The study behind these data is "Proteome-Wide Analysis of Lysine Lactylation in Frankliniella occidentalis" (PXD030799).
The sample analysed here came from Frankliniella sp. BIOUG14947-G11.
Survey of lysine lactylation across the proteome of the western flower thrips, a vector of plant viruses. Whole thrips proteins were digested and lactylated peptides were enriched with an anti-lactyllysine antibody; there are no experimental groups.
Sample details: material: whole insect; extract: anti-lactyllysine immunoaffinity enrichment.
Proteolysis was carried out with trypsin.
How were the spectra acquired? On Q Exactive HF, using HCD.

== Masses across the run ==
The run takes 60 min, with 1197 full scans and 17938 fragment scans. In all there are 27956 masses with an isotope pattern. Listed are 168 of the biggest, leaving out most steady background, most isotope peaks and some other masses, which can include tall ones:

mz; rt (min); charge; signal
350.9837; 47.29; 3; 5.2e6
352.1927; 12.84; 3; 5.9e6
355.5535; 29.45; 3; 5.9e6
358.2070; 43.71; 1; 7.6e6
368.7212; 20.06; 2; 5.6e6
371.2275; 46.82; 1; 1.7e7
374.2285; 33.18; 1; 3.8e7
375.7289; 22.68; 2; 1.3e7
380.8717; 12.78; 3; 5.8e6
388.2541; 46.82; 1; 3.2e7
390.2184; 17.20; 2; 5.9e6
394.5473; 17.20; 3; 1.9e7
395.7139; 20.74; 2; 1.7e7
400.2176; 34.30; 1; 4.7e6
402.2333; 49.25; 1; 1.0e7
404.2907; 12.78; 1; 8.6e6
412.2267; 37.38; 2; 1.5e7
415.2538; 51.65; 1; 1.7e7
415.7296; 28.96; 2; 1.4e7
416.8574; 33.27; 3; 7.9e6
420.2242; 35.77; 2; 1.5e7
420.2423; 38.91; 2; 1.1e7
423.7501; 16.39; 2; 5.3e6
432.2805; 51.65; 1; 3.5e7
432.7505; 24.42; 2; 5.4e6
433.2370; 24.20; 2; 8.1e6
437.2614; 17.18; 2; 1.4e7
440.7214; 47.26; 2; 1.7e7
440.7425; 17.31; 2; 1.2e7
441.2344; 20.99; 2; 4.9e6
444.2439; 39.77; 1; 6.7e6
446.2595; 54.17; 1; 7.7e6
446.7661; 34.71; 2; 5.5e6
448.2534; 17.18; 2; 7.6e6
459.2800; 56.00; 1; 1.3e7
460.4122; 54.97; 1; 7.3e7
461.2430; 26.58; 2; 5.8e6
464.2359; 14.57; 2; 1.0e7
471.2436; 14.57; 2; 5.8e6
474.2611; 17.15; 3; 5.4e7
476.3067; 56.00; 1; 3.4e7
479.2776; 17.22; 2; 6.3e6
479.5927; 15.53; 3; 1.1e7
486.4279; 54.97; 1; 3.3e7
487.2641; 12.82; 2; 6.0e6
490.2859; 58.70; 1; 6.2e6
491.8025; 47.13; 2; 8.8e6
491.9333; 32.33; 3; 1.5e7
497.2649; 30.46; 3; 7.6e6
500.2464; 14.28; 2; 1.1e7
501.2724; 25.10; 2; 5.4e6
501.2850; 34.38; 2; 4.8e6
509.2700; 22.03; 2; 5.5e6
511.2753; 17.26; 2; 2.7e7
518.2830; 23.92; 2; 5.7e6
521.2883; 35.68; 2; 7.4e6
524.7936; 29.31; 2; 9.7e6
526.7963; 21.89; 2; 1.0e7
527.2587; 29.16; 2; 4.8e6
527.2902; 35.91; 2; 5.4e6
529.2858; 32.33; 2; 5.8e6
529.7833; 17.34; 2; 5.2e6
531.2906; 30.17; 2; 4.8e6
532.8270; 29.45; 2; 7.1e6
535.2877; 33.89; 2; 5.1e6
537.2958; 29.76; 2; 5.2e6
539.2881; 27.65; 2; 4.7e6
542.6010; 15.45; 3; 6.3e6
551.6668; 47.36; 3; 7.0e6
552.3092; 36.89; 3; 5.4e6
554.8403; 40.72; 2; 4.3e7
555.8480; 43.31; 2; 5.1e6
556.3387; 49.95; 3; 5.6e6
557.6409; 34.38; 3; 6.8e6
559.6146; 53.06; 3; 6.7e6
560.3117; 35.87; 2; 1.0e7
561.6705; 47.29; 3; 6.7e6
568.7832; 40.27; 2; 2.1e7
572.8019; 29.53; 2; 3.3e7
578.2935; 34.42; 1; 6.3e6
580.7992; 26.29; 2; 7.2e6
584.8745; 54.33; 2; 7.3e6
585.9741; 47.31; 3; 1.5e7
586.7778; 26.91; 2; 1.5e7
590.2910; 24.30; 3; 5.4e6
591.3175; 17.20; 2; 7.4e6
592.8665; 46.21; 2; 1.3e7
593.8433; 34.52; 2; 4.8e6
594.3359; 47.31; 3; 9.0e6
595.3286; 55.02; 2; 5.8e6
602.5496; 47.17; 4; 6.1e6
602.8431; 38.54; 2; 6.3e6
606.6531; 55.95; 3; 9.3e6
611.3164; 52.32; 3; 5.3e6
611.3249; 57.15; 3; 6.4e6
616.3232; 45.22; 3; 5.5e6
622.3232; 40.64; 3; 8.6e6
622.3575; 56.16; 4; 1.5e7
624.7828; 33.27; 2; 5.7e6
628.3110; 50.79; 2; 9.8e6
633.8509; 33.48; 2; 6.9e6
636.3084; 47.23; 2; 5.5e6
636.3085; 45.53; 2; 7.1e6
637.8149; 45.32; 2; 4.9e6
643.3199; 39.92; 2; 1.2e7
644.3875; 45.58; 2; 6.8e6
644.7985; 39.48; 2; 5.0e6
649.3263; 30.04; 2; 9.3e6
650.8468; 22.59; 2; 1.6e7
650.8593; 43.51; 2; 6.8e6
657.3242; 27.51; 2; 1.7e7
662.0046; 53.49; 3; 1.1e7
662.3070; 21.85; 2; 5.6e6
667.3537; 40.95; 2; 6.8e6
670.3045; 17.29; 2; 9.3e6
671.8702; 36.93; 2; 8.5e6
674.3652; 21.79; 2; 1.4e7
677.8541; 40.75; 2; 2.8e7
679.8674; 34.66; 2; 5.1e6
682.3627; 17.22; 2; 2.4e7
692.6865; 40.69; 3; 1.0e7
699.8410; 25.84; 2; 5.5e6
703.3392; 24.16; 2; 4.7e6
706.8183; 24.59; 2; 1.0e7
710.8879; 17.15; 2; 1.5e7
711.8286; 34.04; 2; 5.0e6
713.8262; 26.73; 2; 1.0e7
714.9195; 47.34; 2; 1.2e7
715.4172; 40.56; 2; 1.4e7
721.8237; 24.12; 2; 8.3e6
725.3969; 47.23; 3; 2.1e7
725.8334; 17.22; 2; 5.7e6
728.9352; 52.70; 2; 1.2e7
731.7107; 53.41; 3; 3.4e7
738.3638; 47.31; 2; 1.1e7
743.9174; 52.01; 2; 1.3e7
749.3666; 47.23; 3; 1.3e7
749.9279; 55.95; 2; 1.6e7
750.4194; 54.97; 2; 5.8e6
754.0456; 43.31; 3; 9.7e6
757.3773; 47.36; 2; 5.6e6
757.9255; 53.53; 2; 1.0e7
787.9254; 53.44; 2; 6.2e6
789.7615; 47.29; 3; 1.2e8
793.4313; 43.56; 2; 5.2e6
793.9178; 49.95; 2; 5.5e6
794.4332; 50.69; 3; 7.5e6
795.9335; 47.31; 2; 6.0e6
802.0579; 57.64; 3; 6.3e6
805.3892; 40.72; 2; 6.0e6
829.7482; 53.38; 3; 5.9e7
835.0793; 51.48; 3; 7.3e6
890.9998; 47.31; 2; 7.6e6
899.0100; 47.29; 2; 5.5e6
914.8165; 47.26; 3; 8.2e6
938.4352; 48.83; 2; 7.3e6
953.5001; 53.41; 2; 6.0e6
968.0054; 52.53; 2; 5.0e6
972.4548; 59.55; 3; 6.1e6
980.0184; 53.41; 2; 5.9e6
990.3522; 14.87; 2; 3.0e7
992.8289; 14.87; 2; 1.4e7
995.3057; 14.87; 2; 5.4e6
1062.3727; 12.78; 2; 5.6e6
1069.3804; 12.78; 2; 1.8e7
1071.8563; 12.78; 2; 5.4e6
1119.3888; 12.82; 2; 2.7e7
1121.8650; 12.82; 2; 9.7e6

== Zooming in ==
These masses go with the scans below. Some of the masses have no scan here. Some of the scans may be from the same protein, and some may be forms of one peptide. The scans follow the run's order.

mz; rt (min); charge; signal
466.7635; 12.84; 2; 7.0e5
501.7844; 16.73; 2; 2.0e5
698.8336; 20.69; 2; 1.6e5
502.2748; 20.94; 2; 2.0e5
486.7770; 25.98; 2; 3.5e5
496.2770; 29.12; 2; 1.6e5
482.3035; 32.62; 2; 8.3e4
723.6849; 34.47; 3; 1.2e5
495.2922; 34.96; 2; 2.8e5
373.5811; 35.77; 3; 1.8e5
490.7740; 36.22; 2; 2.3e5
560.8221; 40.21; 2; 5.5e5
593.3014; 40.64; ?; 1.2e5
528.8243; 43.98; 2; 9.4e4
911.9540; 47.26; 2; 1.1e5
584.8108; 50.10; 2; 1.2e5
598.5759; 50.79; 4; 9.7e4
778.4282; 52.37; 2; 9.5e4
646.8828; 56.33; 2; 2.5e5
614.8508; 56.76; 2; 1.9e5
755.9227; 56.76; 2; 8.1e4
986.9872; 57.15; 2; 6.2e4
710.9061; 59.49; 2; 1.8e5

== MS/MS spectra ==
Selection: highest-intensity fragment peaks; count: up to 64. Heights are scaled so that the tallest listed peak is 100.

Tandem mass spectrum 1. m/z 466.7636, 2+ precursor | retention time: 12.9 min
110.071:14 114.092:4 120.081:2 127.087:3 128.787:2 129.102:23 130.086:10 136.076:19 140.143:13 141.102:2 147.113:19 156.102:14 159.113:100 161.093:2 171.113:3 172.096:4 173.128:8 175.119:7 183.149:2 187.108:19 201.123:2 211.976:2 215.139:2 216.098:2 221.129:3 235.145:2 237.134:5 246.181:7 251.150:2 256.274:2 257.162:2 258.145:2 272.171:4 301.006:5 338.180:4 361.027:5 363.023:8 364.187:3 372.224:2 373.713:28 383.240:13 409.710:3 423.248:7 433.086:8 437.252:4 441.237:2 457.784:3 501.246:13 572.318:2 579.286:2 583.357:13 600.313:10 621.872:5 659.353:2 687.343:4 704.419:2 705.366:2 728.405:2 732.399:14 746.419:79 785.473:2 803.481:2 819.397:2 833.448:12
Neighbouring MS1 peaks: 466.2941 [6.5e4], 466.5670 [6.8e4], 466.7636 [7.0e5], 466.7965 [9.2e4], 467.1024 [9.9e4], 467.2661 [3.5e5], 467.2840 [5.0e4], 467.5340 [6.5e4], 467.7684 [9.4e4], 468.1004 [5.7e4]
Best candidate: SVYK(lac)HVK
Probability: 90%
Annotation: [(159.113, "a2"), (746.419, "y5"), (373.713, "y5++"), (129.102, "y1-H2O"), (147.113, "y1"), (136.076, "imm Y"), (187.108, "b2"), (110.071, "imm H"), (583.357, "y4"), (383.240, "y3"), (501.246, "internal-YK(lac)H"), (130.086, "y1-NH3"), (600.313, "internal-VYK(lac)H"), (423.248, "y6++"), (246.181, "y2"), (237.134, "internal-HV"), (687.343, "b5"), (437.252, "internal-K(lac)HV"), (338.180, "internal-K(lac)H"), (364.187, "internal-YK(lac)"), (659.353, "a5")]

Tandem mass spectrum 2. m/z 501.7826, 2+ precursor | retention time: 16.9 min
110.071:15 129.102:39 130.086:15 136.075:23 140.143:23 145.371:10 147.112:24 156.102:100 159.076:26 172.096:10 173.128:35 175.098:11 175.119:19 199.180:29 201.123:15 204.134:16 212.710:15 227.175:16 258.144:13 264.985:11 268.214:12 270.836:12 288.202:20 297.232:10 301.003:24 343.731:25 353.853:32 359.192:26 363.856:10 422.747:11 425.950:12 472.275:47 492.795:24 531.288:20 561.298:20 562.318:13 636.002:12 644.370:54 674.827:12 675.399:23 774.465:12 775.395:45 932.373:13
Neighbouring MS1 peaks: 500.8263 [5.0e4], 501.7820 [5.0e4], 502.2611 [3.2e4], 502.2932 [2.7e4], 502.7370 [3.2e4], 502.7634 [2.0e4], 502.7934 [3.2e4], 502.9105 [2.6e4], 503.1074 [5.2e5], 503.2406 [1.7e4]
Best candidate: TGK(lac)INNVGK
Probability: 90%
Annotation: [(644.370, "y6"), (472.275, "b4"), (129.102, "y1-H2O"), (159.076, "b2"), (359.192, "b3"), (147.112, "y1"), (531.288, "y5"), (204.134, "y2"), (130.086, "y1-NH3"), (422.747, "y7++")]

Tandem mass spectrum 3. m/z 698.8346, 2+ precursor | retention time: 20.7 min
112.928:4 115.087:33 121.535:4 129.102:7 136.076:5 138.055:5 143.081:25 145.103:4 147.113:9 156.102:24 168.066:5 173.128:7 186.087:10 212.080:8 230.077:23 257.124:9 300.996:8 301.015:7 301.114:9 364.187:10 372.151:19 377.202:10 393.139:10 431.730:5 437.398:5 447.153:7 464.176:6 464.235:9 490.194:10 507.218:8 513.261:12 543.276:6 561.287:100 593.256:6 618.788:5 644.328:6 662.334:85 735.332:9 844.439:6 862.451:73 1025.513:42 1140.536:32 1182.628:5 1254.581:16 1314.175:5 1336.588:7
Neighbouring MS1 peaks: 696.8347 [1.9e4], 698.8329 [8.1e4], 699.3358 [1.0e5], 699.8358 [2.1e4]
Best candidate: AANDYK(lac)TPSTEK
Probability: 90%
Annotation: [(561.287, "y5"), (662.334, "y6"), (862.451, "y7"), (1025.513, "y8"), (115.087, "a2"), (1140.536, "y9"), (143.081, "b2"), (230.077, "internal-ND"), (372.151, "b4"), (1254.581, "y10"), (513.261, "y8++"), (393.139, "internal-NDY"), (377.202, "y3"), (364.187, "internal-YK(lac)"), (186.087, "internal-AN"), (301.114, "internal-AND"), (257.124, "b3"), (464.235, "y4"), (147.113, "y1"), (735.332, "b6"), (129.102, "y1-H2O"), (593.256, "internal-NDYK(lac)"), (464.176, "internal-ANDY"), (543.276, "y5-H2O"), (644.328, "y6-H2O"), (844.439, "y7-H2O"), (431.730, "y7++"), (136.076, "imm Y"), (618.788, "y10-H2O++")]

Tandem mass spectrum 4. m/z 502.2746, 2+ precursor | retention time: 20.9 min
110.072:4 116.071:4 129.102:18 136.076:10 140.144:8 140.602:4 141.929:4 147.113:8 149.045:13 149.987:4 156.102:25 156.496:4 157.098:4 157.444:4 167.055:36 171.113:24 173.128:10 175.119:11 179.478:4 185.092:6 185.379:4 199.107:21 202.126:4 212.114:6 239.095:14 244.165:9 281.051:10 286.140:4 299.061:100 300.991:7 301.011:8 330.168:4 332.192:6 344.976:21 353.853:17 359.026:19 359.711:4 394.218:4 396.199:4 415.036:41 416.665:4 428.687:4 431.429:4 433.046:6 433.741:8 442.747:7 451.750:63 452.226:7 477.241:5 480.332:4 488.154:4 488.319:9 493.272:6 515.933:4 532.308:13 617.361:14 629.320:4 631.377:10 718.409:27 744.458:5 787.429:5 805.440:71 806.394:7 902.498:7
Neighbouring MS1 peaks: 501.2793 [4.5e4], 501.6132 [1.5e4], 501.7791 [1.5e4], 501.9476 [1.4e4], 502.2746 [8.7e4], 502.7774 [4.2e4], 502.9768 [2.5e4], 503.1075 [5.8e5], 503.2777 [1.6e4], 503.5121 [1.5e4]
Best candidate: TPSTEK(lac)LR
Probability: 90%
Annotation: [(805.440, "y6"), (451.750, "y7++"), (718.409, "y5"), (171.113, "a2"), (199.107, "b2"), (617.361, "y4"), (175.119, "y1"), (488.319, "y3"), (902.498, "y7"), (442.747, "y7-H2O++"), (493.272, "precursor-H2O++"), (787.429, "y6-H2O"), (394.218, "y6-H2O++"), (286.140, "b3"), (359.711, "y5++")]

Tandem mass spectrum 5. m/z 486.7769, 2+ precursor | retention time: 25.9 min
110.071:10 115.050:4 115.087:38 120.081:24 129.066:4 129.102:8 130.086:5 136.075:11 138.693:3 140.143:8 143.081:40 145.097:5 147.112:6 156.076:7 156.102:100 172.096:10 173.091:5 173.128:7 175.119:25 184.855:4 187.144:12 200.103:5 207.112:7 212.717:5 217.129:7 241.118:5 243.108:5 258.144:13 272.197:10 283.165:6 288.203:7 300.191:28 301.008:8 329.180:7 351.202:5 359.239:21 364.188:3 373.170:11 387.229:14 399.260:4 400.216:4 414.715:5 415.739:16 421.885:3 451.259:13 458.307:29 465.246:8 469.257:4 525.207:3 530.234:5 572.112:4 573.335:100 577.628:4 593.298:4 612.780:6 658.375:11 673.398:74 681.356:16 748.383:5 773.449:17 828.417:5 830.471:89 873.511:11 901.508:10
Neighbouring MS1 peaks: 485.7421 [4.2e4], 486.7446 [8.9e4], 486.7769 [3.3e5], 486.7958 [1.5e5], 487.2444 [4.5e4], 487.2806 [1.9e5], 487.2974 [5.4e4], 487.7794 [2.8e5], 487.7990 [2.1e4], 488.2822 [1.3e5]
Best candidate: AAGK(lac)DVALR
Probability: 90%
Annotation: [(573.335, "y5"), (830.471, "y7"), (143.081, "b2"), (115.087, "a2"), (458.307, "y4"), (175.119, "y1"), (359.239, "y3"), (773.449, "y6"), (415.739, "y7++"), (387.229, "y6++"), (451.259, "y8++"), (258.144, "internal-GK(lac)"), (373.170, "internal-GK(lac)D"), (901.508, "y8"), (288.203, "y2"), (329.180, "internal-AGK(lac)"), (200.103, "b3"), (129.066, "internal-AG"), (400.216, "b4")]

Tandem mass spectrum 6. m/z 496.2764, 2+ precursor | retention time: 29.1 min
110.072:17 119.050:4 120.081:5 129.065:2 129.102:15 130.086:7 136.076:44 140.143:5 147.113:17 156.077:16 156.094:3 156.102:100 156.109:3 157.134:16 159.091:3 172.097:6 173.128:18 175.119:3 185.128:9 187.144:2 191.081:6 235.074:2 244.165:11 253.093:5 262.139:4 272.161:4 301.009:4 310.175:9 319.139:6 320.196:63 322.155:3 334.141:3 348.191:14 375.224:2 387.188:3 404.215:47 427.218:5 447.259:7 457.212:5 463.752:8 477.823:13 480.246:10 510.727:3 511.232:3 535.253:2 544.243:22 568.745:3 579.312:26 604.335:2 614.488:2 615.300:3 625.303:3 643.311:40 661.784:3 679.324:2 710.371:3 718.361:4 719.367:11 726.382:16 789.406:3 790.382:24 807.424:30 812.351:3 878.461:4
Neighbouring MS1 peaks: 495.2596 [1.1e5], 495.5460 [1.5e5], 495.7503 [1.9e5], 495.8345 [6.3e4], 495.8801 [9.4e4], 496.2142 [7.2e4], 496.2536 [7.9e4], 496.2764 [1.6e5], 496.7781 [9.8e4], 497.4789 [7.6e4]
Best candidate: LAPK(lac)ESFK
Probability: 90%
Annotation: [(404.215, "y6++"), (807.424, "y6"), (147.113, "y1"), (157.134, "a2"), (129.102, "y1-H2O"), (185.128, "b2"), (130.086, "y1-NH3"), (120.081, "imm F"), (878.461, "y7"), (710.371, "y5")]

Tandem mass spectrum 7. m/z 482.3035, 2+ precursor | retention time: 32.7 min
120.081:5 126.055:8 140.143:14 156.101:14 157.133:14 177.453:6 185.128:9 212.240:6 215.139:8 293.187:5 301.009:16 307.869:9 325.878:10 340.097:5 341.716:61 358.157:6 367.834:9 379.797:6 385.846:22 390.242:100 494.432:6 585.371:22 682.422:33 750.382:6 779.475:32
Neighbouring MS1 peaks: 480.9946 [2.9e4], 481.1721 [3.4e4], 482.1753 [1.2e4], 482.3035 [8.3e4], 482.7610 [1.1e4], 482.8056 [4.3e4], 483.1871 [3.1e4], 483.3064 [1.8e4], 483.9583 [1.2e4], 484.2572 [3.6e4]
Best candidate: IAPPPK(lac)LR
Probability: 40%
Alternative assignments: none of these [60%]
Annotation: [(390.242, "y6++"), (341.716, "y5++"), (682.422, "y5"), (779.475, "y6"), (585.371, "y4"), (157.133, "a2"), (185.128, "b2"), (293.187, "y4++")]

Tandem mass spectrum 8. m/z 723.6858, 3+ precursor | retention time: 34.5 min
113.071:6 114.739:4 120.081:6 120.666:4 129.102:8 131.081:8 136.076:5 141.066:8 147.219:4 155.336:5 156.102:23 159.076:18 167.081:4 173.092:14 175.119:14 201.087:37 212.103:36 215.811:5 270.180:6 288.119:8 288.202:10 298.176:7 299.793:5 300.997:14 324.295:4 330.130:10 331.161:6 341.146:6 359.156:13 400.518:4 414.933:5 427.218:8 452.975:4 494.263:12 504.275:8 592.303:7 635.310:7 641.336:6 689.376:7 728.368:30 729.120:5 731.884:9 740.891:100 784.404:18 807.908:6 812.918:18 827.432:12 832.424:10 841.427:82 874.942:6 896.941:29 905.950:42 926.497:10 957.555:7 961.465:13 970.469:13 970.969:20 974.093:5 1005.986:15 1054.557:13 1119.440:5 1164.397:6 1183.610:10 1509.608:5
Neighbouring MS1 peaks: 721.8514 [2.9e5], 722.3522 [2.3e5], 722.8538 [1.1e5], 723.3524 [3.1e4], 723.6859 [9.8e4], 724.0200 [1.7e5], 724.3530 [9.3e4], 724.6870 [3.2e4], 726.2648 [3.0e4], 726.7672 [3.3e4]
Best candidate: ASAEEGGSPK(lac)EQVVSHSELR
Probability: 90%
Annotation: [(740.891, "y12++"), (841.427, "y15++"), (905.950, "y16++"), (201.087, "internal-AE"), (212.103, "b3-H2O"), (728.368, "y6"), (896.941, "y16-H2O++"), (970.969, "y17++ 13C"), (812.918, "y14++"), (159.076, "b2"), (784.404, "y13++"), (1005.986, "y18++"), (173.092, "internal-AE-CO"), (175.119, "y1"), (961.465, "y17-H2O++"), (359.156, "b4"), (970.469, "y17++"), (1054.557, "y9"), (827.432, "y7"), (330.130, "internal-AEE"), (1183.610, "y10"), (288.202, "y2"), (926.497, "y8"), (832.424, "y15-H2O++"), (731.884, "y12-H2O++"), (288.119, "internal-SAE"), (131.081, "a2"), (504.275, "y4"), (427.218, "internal-PK(lac)E"), (141.066, "b2-H2O"), (592.303, "y10++"), (298.176, "internal-PK(lac)"), (341.146, "b4-H2O"), (641.336, "y5"), (331.161, "a4"), (270.180, "internal-PK(lac)-CO")]

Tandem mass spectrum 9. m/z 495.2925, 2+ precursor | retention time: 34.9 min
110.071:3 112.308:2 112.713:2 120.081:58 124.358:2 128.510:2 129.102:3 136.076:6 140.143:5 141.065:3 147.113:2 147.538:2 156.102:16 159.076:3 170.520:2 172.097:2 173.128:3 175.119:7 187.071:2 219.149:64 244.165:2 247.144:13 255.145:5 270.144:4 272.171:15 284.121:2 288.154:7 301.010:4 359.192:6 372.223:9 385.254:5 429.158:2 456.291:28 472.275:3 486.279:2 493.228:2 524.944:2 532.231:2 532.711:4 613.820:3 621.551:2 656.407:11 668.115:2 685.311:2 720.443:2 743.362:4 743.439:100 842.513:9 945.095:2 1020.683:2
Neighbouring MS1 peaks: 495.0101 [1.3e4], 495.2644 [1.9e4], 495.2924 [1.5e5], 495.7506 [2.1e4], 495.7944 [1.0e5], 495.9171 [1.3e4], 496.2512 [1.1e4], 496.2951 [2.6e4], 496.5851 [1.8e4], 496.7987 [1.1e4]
Best candidate: FVSK(lac)ALPR
Probability: 90%
Annotation: [(743.439, "y6"), (219.149, "a2"), (120.081, "imm F"), (456.291, "y4"), (272.171, "y2"), (247.144, "b2"), (656.407, "y5"), (372.223, "y6++"), (842.513, "y7"), (175.119, "y1"), (288.154, "internal-SK(lac)"), (359.192, "internal-SK(lac)A"), (385.254, "y3"), (255.145, "y2-NH3"), (270.144, "internal-SK(lac)-H2O"), (472.275, "internal-SK(lac)AL")]

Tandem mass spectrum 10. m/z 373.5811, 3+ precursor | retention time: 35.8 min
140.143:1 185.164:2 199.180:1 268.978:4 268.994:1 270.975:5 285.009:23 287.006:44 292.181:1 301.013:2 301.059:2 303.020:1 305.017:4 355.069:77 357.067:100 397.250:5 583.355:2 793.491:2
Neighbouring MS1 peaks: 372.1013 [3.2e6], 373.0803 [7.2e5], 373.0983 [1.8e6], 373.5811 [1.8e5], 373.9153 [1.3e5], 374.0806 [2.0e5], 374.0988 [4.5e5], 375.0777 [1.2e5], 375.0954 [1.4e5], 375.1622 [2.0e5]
Best candidate: VLIPLHK(lac)VK
Probability: 35%
Alternative assignments: none of these [65%]
Annotation: [(397.250, "y6++"), (793.491, "y6"), (185.164, "a2"), (583.355, "y4"), (292.181, "y4++")]

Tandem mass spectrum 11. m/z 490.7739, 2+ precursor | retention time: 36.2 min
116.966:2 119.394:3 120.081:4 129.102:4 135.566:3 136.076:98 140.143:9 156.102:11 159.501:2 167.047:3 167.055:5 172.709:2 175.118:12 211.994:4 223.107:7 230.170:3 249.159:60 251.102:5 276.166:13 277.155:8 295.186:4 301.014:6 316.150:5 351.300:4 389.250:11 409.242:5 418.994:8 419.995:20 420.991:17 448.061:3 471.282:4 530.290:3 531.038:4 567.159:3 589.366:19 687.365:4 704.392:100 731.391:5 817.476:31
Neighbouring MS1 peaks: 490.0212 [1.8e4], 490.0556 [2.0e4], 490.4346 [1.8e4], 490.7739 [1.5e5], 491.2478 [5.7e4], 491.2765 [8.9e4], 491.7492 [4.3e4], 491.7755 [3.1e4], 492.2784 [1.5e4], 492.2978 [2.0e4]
Best candidate: YLDK(lac)LTR
Probability: 90%
Annotation: [(704.392, "y5"), (136.076, "imm Y"), (249.159, "a2"), (817.476, "y6"), (589.366, "y4"), (276.166, "y2"), (175.118, "y1"), (389.250, "y3"), (277.155, "b2"), (316.150, "internal-DK(lac)"), (409.242, "y6++"), (687.365, "b5-H2O"), (295.186, "y4++")]

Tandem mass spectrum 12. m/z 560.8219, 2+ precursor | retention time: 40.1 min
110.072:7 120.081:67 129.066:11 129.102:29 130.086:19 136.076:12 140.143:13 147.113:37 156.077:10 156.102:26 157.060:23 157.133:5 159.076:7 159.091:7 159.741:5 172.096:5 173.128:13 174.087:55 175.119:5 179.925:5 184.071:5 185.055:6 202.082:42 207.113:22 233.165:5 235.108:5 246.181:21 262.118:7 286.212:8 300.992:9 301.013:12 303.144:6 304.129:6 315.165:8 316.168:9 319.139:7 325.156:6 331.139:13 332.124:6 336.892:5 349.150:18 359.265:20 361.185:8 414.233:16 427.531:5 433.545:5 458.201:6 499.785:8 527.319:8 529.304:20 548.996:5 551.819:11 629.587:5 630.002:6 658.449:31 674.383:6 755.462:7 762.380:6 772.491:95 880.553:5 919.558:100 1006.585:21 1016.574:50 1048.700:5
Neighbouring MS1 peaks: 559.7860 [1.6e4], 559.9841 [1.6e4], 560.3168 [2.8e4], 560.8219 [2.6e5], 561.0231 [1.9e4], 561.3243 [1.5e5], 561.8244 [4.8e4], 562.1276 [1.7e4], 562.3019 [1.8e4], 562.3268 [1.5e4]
Best candidate: NSFNVK(lac)IVK
Probability: 90%
Annotation: [(919.558, "y7"), (772.491, "y6"), (120.081, "imm F"), (174.087, "a2"), (202.082, "b2"), (147.113, "y1"), (658.449, "y5"), (129.102, "y1-H2O"), (207.113, "internal-SF-CO"), (1006.585, "y8"), (246.181, "y2"), (359.265, "y3"), (130.086, "y1-NH3"), (349.150, "b3"), (414.233, "internal-NVK(lac)"), (331.139, "b3-H2O"), (551.819, "precursor-H2O++"), (361.185, "internal-FNV"), (527.319, "internal-NVK(lac)I"), (755.462, "y6-NH3"), (262.118, "internal-FN"), (185.055, "b2-NH3"), (762.380, "b6"), (332.124, "b3-NH3"), (184.071, "b2-H2O"), (235.108, "internal-SF")]

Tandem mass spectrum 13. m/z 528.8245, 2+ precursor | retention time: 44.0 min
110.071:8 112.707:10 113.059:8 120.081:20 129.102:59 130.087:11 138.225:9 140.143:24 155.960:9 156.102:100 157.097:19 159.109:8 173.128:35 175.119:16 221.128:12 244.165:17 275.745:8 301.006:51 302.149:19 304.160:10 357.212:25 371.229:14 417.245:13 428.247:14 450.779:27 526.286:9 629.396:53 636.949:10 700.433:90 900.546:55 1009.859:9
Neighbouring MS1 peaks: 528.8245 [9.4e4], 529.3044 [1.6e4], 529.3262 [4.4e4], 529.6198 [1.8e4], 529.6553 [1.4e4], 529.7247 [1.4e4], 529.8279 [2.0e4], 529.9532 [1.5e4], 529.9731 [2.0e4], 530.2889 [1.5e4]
Best candidate: GVK(lac)AVLLER
Probability: 90%
Annotation: [(700.433, "y6"), (129.102, "a2"), (900.546, "y7"), (629.396, "y5"), (450.779, "y7++"), (357.212, "b3"), (157.097, "b2"), (175.119, "y1"), (371.229, "internal-VK(lac)A"), (428.247, "b4"), (417.245, "y3"), (304.160, "y2")]

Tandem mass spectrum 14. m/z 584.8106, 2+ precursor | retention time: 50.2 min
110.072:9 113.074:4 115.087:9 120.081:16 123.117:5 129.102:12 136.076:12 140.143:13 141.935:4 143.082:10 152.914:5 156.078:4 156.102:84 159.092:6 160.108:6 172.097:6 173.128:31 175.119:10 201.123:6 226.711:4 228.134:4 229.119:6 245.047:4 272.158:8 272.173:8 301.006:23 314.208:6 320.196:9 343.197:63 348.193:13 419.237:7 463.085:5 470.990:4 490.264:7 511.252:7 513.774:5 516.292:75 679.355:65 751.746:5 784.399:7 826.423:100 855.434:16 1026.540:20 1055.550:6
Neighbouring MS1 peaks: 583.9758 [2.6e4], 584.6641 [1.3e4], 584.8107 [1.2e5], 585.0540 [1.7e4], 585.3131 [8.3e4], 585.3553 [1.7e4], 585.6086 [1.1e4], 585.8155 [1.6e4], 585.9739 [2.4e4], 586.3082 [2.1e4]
Best candidate: AAK(lac)FYPFPR
Probability: 90%
Annotation: [(826.423, "y6"), (516.292, "y4"), (679.355, "y5"), (343.197, "b3"), (1026.540, "y7"), (120.081, "imm F"), (348.193, "internal-K(lac)F"), (136.076, "imm Y"), (175.119, "y1"), (143.082, "b2"), (320.196, "internal-K(lac)F-CO"), (115.087, "a2"), (272.173, "y2"), (272.158, "internal-AK(lac)"), (511.252, "internal-K(lac)FY"), (490.264, "b4"), (419.237, "y3"), (513.774, "y7++")]

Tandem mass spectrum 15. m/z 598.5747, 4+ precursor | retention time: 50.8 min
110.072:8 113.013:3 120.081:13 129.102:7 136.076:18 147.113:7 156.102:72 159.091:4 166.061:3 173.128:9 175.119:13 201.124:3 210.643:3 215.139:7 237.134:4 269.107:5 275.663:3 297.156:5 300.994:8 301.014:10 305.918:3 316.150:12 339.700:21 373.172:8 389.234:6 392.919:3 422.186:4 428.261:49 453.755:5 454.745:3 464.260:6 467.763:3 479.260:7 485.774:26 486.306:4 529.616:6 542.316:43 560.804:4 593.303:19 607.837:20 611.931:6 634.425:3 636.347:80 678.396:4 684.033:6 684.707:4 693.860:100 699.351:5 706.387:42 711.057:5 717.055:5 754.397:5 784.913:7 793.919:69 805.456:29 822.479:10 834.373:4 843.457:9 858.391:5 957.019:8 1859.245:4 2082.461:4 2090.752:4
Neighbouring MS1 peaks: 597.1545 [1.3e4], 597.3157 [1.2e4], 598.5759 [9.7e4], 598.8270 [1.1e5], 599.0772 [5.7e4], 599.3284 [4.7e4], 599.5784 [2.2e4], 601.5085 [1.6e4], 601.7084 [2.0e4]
Best candidate: IEVHNIVK(lac)DGMLDGGVRPLTR
Probability: 90%
Annotation: [(693.860, "y13++"), (636.347, "y12++"), (793.919, "y14++"), (428.261, "y8++"), (542.316, "y10++"), (706.387, "b6"), (805.456, "b7"), (485.774, "y9++"), (607.837, "y11++"), (593.303, "b5"), (175.119, "y1"), (316.150, "internal-K(lac)D"), (843.457, "y15++"), (110.072, "imm H"), (957.019, "y17++"), (373.172, "internal-K(lac)DG"), (479.260, "b4"), (784.913, "y14-H2O++"), (215.139, "a2"), (464.260, "internal-VHNI"), (684.033, "y18+++"), (529.616, "y14+++"), (297.156, "b5++"), (717.055, "y19+++"), (678.396, "a6"), (560.804, "b9++"), (237.134, "internal-VH"), (486.306, "y4")]

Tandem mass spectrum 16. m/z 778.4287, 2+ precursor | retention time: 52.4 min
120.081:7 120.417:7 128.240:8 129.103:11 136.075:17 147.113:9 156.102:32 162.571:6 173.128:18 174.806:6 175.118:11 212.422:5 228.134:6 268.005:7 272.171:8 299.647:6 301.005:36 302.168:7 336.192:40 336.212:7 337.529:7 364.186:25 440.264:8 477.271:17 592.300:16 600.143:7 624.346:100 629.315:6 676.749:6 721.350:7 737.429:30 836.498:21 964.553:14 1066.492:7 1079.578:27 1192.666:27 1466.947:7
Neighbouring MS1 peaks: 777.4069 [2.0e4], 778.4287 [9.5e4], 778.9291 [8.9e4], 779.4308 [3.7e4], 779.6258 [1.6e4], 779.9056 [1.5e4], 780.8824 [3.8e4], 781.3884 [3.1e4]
Best candidate: K(lac)YLDQVIPSPAPR
Probability: 90%
Annotation: [(624.346, "y6"), (336.192, "a2"), (737.429, "y7"), (1079.578, "y10"), (1192.666, "y11"), (364.186, "b2"), (836.498, "y8"), (173.128, "a1"), (136.075, "imm Y"), (477.271, "b3"), (592.300, "b4"), (964.553, "y9"), (175.118, "y1"), (272.171, "y2"), (440.264, "y4"), (228.134, "internal-QV")]

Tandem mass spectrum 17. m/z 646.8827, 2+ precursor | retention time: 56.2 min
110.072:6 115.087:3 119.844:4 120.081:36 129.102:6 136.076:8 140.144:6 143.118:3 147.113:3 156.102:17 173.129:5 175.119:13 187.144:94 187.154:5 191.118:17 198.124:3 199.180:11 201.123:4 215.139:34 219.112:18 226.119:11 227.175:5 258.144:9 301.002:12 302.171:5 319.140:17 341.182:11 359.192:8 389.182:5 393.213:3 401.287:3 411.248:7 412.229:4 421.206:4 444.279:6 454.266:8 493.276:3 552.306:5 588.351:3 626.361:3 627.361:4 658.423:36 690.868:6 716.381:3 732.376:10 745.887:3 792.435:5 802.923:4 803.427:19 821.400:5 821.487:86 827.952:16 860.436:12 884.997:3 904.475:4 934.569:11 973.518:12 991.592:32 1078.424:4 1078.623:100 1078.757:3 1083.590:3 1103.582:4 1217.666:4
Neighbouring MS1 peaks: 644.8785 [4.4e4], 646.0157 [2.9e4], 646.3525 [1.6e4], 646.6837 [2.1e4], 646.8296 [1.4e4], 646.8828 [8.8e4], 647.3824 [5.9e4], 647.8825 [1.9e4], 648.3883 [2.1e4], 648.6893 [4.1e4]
Best candidate: TLSGIYGK(lac)ILR
Probability: 90%
Annotation: [(1078.623, "y9"), (187.144, "a2"), (821.487, "y6"), (658.423, "y5"), (215.139, "b2"), (991.592, "y8"), (175.119, "y1"), (341.182, "b4-H2O"), (199.180, "internal-IL-CO"), (934.569, "y7"), (258.144, "internal-GK(lac)"), (454.266, "b5-H2O"), (136.076, "imm Y"), (359.192, "b4"), (411.248, "y6++"), (173.129, "internal-LS-CO"), (302.171, "b3"), (227.175, "internal-IL"), (421.206, "internal-YGK(lac)"), (201.123, "internal-LS"), (401.287, "y3")]

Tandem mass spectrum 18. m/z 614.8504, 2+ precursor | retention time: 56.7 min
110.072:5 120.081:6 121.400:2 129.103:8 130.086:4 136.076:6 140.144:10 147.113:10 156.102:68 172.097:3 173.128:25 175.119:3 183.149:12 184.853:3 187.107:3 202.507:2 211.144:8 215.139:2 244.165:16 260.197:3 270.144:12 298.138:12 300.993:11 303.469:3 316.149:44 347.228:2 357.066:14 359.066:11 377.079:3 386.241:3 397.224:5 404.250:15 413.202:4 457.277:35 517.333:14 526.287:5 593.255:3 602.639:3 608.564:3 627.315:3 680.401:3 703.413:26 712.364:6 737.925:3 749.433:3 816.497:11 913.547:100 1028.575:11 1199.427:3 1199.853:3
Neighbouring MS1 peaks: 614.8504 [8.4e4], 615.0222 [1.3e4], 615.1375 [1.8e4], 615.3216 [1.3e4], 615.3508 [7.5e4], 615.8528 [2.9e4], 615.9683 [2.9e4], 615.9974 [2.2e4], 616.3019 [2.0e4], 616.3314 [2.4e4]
Best candidate: K(lac)DPLWIGSIK
Probability: 90%
Annotation: [(913.547, "y8"), (316.149, "b2"), (457.277, "y8++"), (703.413, "y6"), (173.128, "a1"), (404.250, "y4"), (517.333, "y5"), (183.149, "internal-PL-CO"), (298.138, "b2-H2O"), (816.497, "y7"), (1028.575, "y9"), (147.113, "y1"), (211.144, "internal-PL"), (129.103, "y1-H2O"), (712.364, "b5"), (397.224, "internal-PLW"), (526.287, "b4"), (413.202, "b3"), (130.086, "y1-NH3"), (386.241, "y4-H2O"), (260.197, "y2"), (347.228, "y3")]

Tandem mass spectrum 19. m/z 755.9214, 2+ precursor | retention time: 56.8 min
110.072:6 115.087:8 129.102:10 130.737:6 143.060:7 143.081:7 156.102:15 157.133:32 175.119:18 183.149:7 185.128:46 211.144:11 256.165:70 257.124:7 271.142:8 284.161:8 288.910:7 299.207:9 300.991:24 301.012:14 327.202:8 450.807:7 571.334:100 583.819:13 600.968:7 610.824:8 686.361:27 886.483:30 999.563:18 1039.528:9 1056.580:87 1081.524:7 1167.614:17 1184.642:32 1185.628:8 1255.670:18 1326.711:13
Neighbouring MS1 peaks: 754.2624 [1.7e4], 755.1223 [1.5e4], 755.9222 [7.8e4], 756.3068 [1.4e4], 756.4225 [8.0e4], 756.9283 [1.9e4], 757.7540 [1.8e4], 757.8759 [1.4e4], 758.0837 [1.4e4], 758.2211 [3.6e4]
Best candidate: ALAAQGLK(lac)DPWLR
Probability: 45%
Alternative assignments: ALAAQGLK(lac)DPWIR [45%]
Annotation under the best match: [(571.334, "y4"), (1056.580, "y8"), (256.165, "b3"), (185.128, "b2"), (157.133, "a2"), (1184.642, "y9"), (886.483, "y6"), (686.361, "y5"), (1255.670, "y10"), (999.563, "y7"), (175.119, "y1"), (1167.614, "y9-NH3"), (1326.711, "y11"), (583.819, "y9-H2O++"), (299.207, "a4"), (115.087, "internal-AA-CO"), (271.142, "internal-AAQ"), (327.202, "b4"), (143.081, "internal-AA"), (257.124, "internal-AQG")]

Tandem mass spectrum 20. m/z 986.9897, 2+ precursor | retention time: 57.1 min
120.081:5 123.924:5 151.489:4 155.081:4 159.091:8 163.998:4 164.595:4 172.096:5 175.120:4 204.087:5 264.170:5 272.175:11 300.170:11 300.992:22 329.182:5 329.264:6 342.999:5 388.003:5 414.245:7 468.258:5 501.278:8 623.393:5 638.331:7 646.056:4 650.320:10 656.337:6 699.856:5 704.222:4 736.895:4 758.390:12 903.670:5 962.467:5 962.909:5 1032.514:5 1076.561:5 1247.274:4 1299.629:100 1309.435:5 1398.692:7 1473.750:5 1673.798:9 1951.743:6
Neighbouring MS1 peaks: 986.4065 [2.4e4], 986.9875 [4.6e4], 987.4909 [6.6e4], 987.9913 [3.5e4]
Best candidate: WLSTSVPEK(lac)DWASPAAR
Probability: 35%
Alternative assignments: none of these [65%]
Annotation: [(1299.629, "y11"), (758.390, "y7"), (300.170, "b2"), (272.175, "a2"), (650.320, "y11++"), (1673.798, "y15"), (159.091, "imm W"), (501.278, "y5"), (414.245, "y4"), (1398.692, "y12"), (656.337, "b6-H2O"), (699.856, "y12++"), (175.120, "y1")]

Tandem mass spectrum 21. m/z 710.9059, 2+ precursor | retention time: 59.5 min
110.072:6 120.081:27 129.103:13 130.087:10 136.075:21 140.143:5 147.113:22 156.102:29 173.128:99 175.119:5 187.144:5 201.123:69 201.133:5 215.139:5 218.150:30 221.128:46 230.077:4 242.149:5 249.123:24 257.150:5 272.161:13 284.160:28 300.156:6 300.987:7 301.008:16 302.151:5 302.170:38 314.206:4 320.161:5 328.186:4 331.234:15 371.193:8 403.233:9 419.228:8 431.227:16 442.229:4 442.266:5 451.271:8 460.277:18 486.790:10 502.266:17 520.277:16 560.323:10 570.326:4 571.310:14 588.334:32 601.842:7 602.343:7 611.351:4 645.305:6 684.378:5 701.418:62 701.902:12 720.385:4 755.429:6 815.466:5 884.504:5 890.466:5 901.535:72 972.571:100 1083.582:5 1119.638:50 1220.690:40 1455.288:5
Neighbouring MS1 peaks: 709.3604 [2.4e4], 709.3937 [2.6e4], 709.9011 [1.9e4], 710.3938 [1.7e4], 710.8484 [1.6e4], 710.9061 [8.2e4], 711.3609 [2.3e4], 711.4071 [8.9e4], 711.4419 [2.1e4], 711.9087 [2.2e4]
Best candidate: SLTFAK(lac)LQEIAK
Probability: 90%
Annotation: [(972.571, "y8"), (173.128, "a2"), (901.535, "y7"), (201.123, "b2"), (701.418, "y6"), (1119.638, "y9"), (221.128, "internal-TF-CO"), (1220.690, "y10"), (302.170, "b3"), (588.334, "y5"), (218.150, "y2"), (284.160, "b3-H2O"), (120.081, "imm F"), (249.123, "internal-TF"), (147.113, "y1"), (460.277, "y4"), (502.266, "b5-H2O"), (431.227, "b4-H2O"), (520.277, "b5"), (331.234, "y3"), (571.310, "y5-NH3"), (129.103, "y1-H2O"), (272.161, "internal-AK(lac)"), (701.902, "precursor-H2O++"), (560.323, "y9++"), (486.790, "y8++"), (130.087, "y1-NH3"), (419.228, "internal-FAK(lac)"), (451.271, "y7++"), (371.193, "internal-LQE"), (602.343, "y10-H2O++ 13C"), (601.842, "y10-H2O++"), (884.504, "y7-NH3"), (815.466, "b7-H2O"), (302.151, "internal-TFA-H2O"), (320.161, "internal-TFA"), (442.266, "y4-H2O"), (187.144, "internal-LT-CO"), (242.149, "internal-LQ"), (215.139, "internal-LT"), (720.385, "b6"), (314.206, "y3-NH3"), (570.326, "y5-H2O"), (442.229, "internal-QEIA")]

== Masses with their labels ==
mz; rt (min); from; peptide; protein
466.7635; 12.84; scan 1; SVYK(lac)HVK; Fatty acid synthase (A0A9C6XB73)
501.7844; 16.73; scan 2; TGK(lac)INNVGK; Fatty acid synthase (A0A9C6XB73)
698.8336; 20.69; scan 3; AANDYK(lac)TPSTEK; Fatty acid synthase (A0A9C6XB73)
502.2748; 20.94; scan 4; TPSTEK(lac)LR; Fatty acid synthase (A0A9C6XB73)
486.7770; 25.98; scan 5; AAGK(lac)DVALR; Aminomethyltransferase (A0A6J1RSE4)
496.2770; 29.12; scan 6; LAPK(lac)ESFK; Fatty acid synthase (A0A9C6XB73)
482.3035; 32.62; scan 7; IAPPPK(lac)LR (only a guess); Fatty acid synthase (A0A9C6XB73), if the peptide is right
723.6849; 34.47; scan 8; ASAEEGGSPK(lac)EQVVSHSELR; Fatty acid synthase (A0A9C6XB73)
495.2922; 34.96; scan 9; FVSK(lac)ALPR; Fatty acid synthase (A0A9C6XB73)
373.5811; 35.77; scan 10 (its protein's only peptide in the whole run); VLIPLHK(lac)VK (only a guess); Serine/threonine protein phosphatase 2A regulatory subunit (A0A6J1S6N1), if the peptide is right (rests on one peptide)
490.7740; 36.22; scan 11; YLDK(lac)LTR; Fatty acid synthase (A0A9C6XB73)
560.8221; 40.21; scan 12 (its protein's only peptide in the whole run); NSFNVK(lac)IVK; Large ribosomal subunit protein bL12m (A0A6J1SNI0) (rests on one peptide)
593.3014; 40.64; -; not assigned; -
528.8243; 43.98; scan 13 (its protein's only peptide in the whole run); GVK(lac)AVLLER; Sarcosine dehydrogenase, mitochondrial (A0AAE1GQC3) (rests on one peptide)
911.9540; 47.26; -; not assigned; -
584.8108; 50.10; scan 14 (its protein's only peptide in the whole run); AAK(lac)FYPFPR; Protein obstructor-E (A0A6J1T736) (rests on one peptide)
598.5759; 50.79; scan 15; IEVHNIVK(lac)DGMLDGGVRPLTR; Fatty acid synthase (A0A9C6XB73)
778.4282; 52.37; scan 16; K(lac)YLDQVIPSPAPR; Fatty acid synthase (A0A9C6XB73)
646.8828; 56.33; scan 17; TLSGIYGK(lac)ILR; NADH dehydrogenase [ubiquinone] 1 alpha subcomplex subunit 5 (A0A6J1SPZ0)
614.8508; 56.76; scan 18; K(lac)DPLWIGSIK; Fatty acid synthase (A0A9C6XB73)
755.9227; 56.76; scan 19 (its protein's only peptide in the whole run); ALAAQGLK(lac)DPWLR (I or L uncertain); NADH dehydrogenase [ubiquinone] 1 beta subcomplex subunit 3 (A0A6J1TKW1) (rests on one peptide)
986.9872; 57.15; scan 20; WLSTSVPEK(lac)DWASPAAR (only a guess); Fatty acid synthase (A0A9C6XB73), if the peptide is right
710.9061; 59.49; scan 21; SLTFAK(lac)LQEIAK; Fatty acid synthase (A0A9C6XB73)

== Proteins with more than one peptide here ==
- Scans 1, 2, 3, 4, 6, 8, 9, 11, 15, 16, 18 and 21: 12 peptides of Fatty acid synthase (LOC113217410, A0A9C6XB73, Frankliniella occidentalis). These scans cover residues 81-89, 347-356, 717-724, 727-739, 1714-1734, 1906-1912, 2084-2115, 2199-2205, 2208-2215 and 2334-2347 of its 2429 residues. Scans 7 and 20 may belong here too.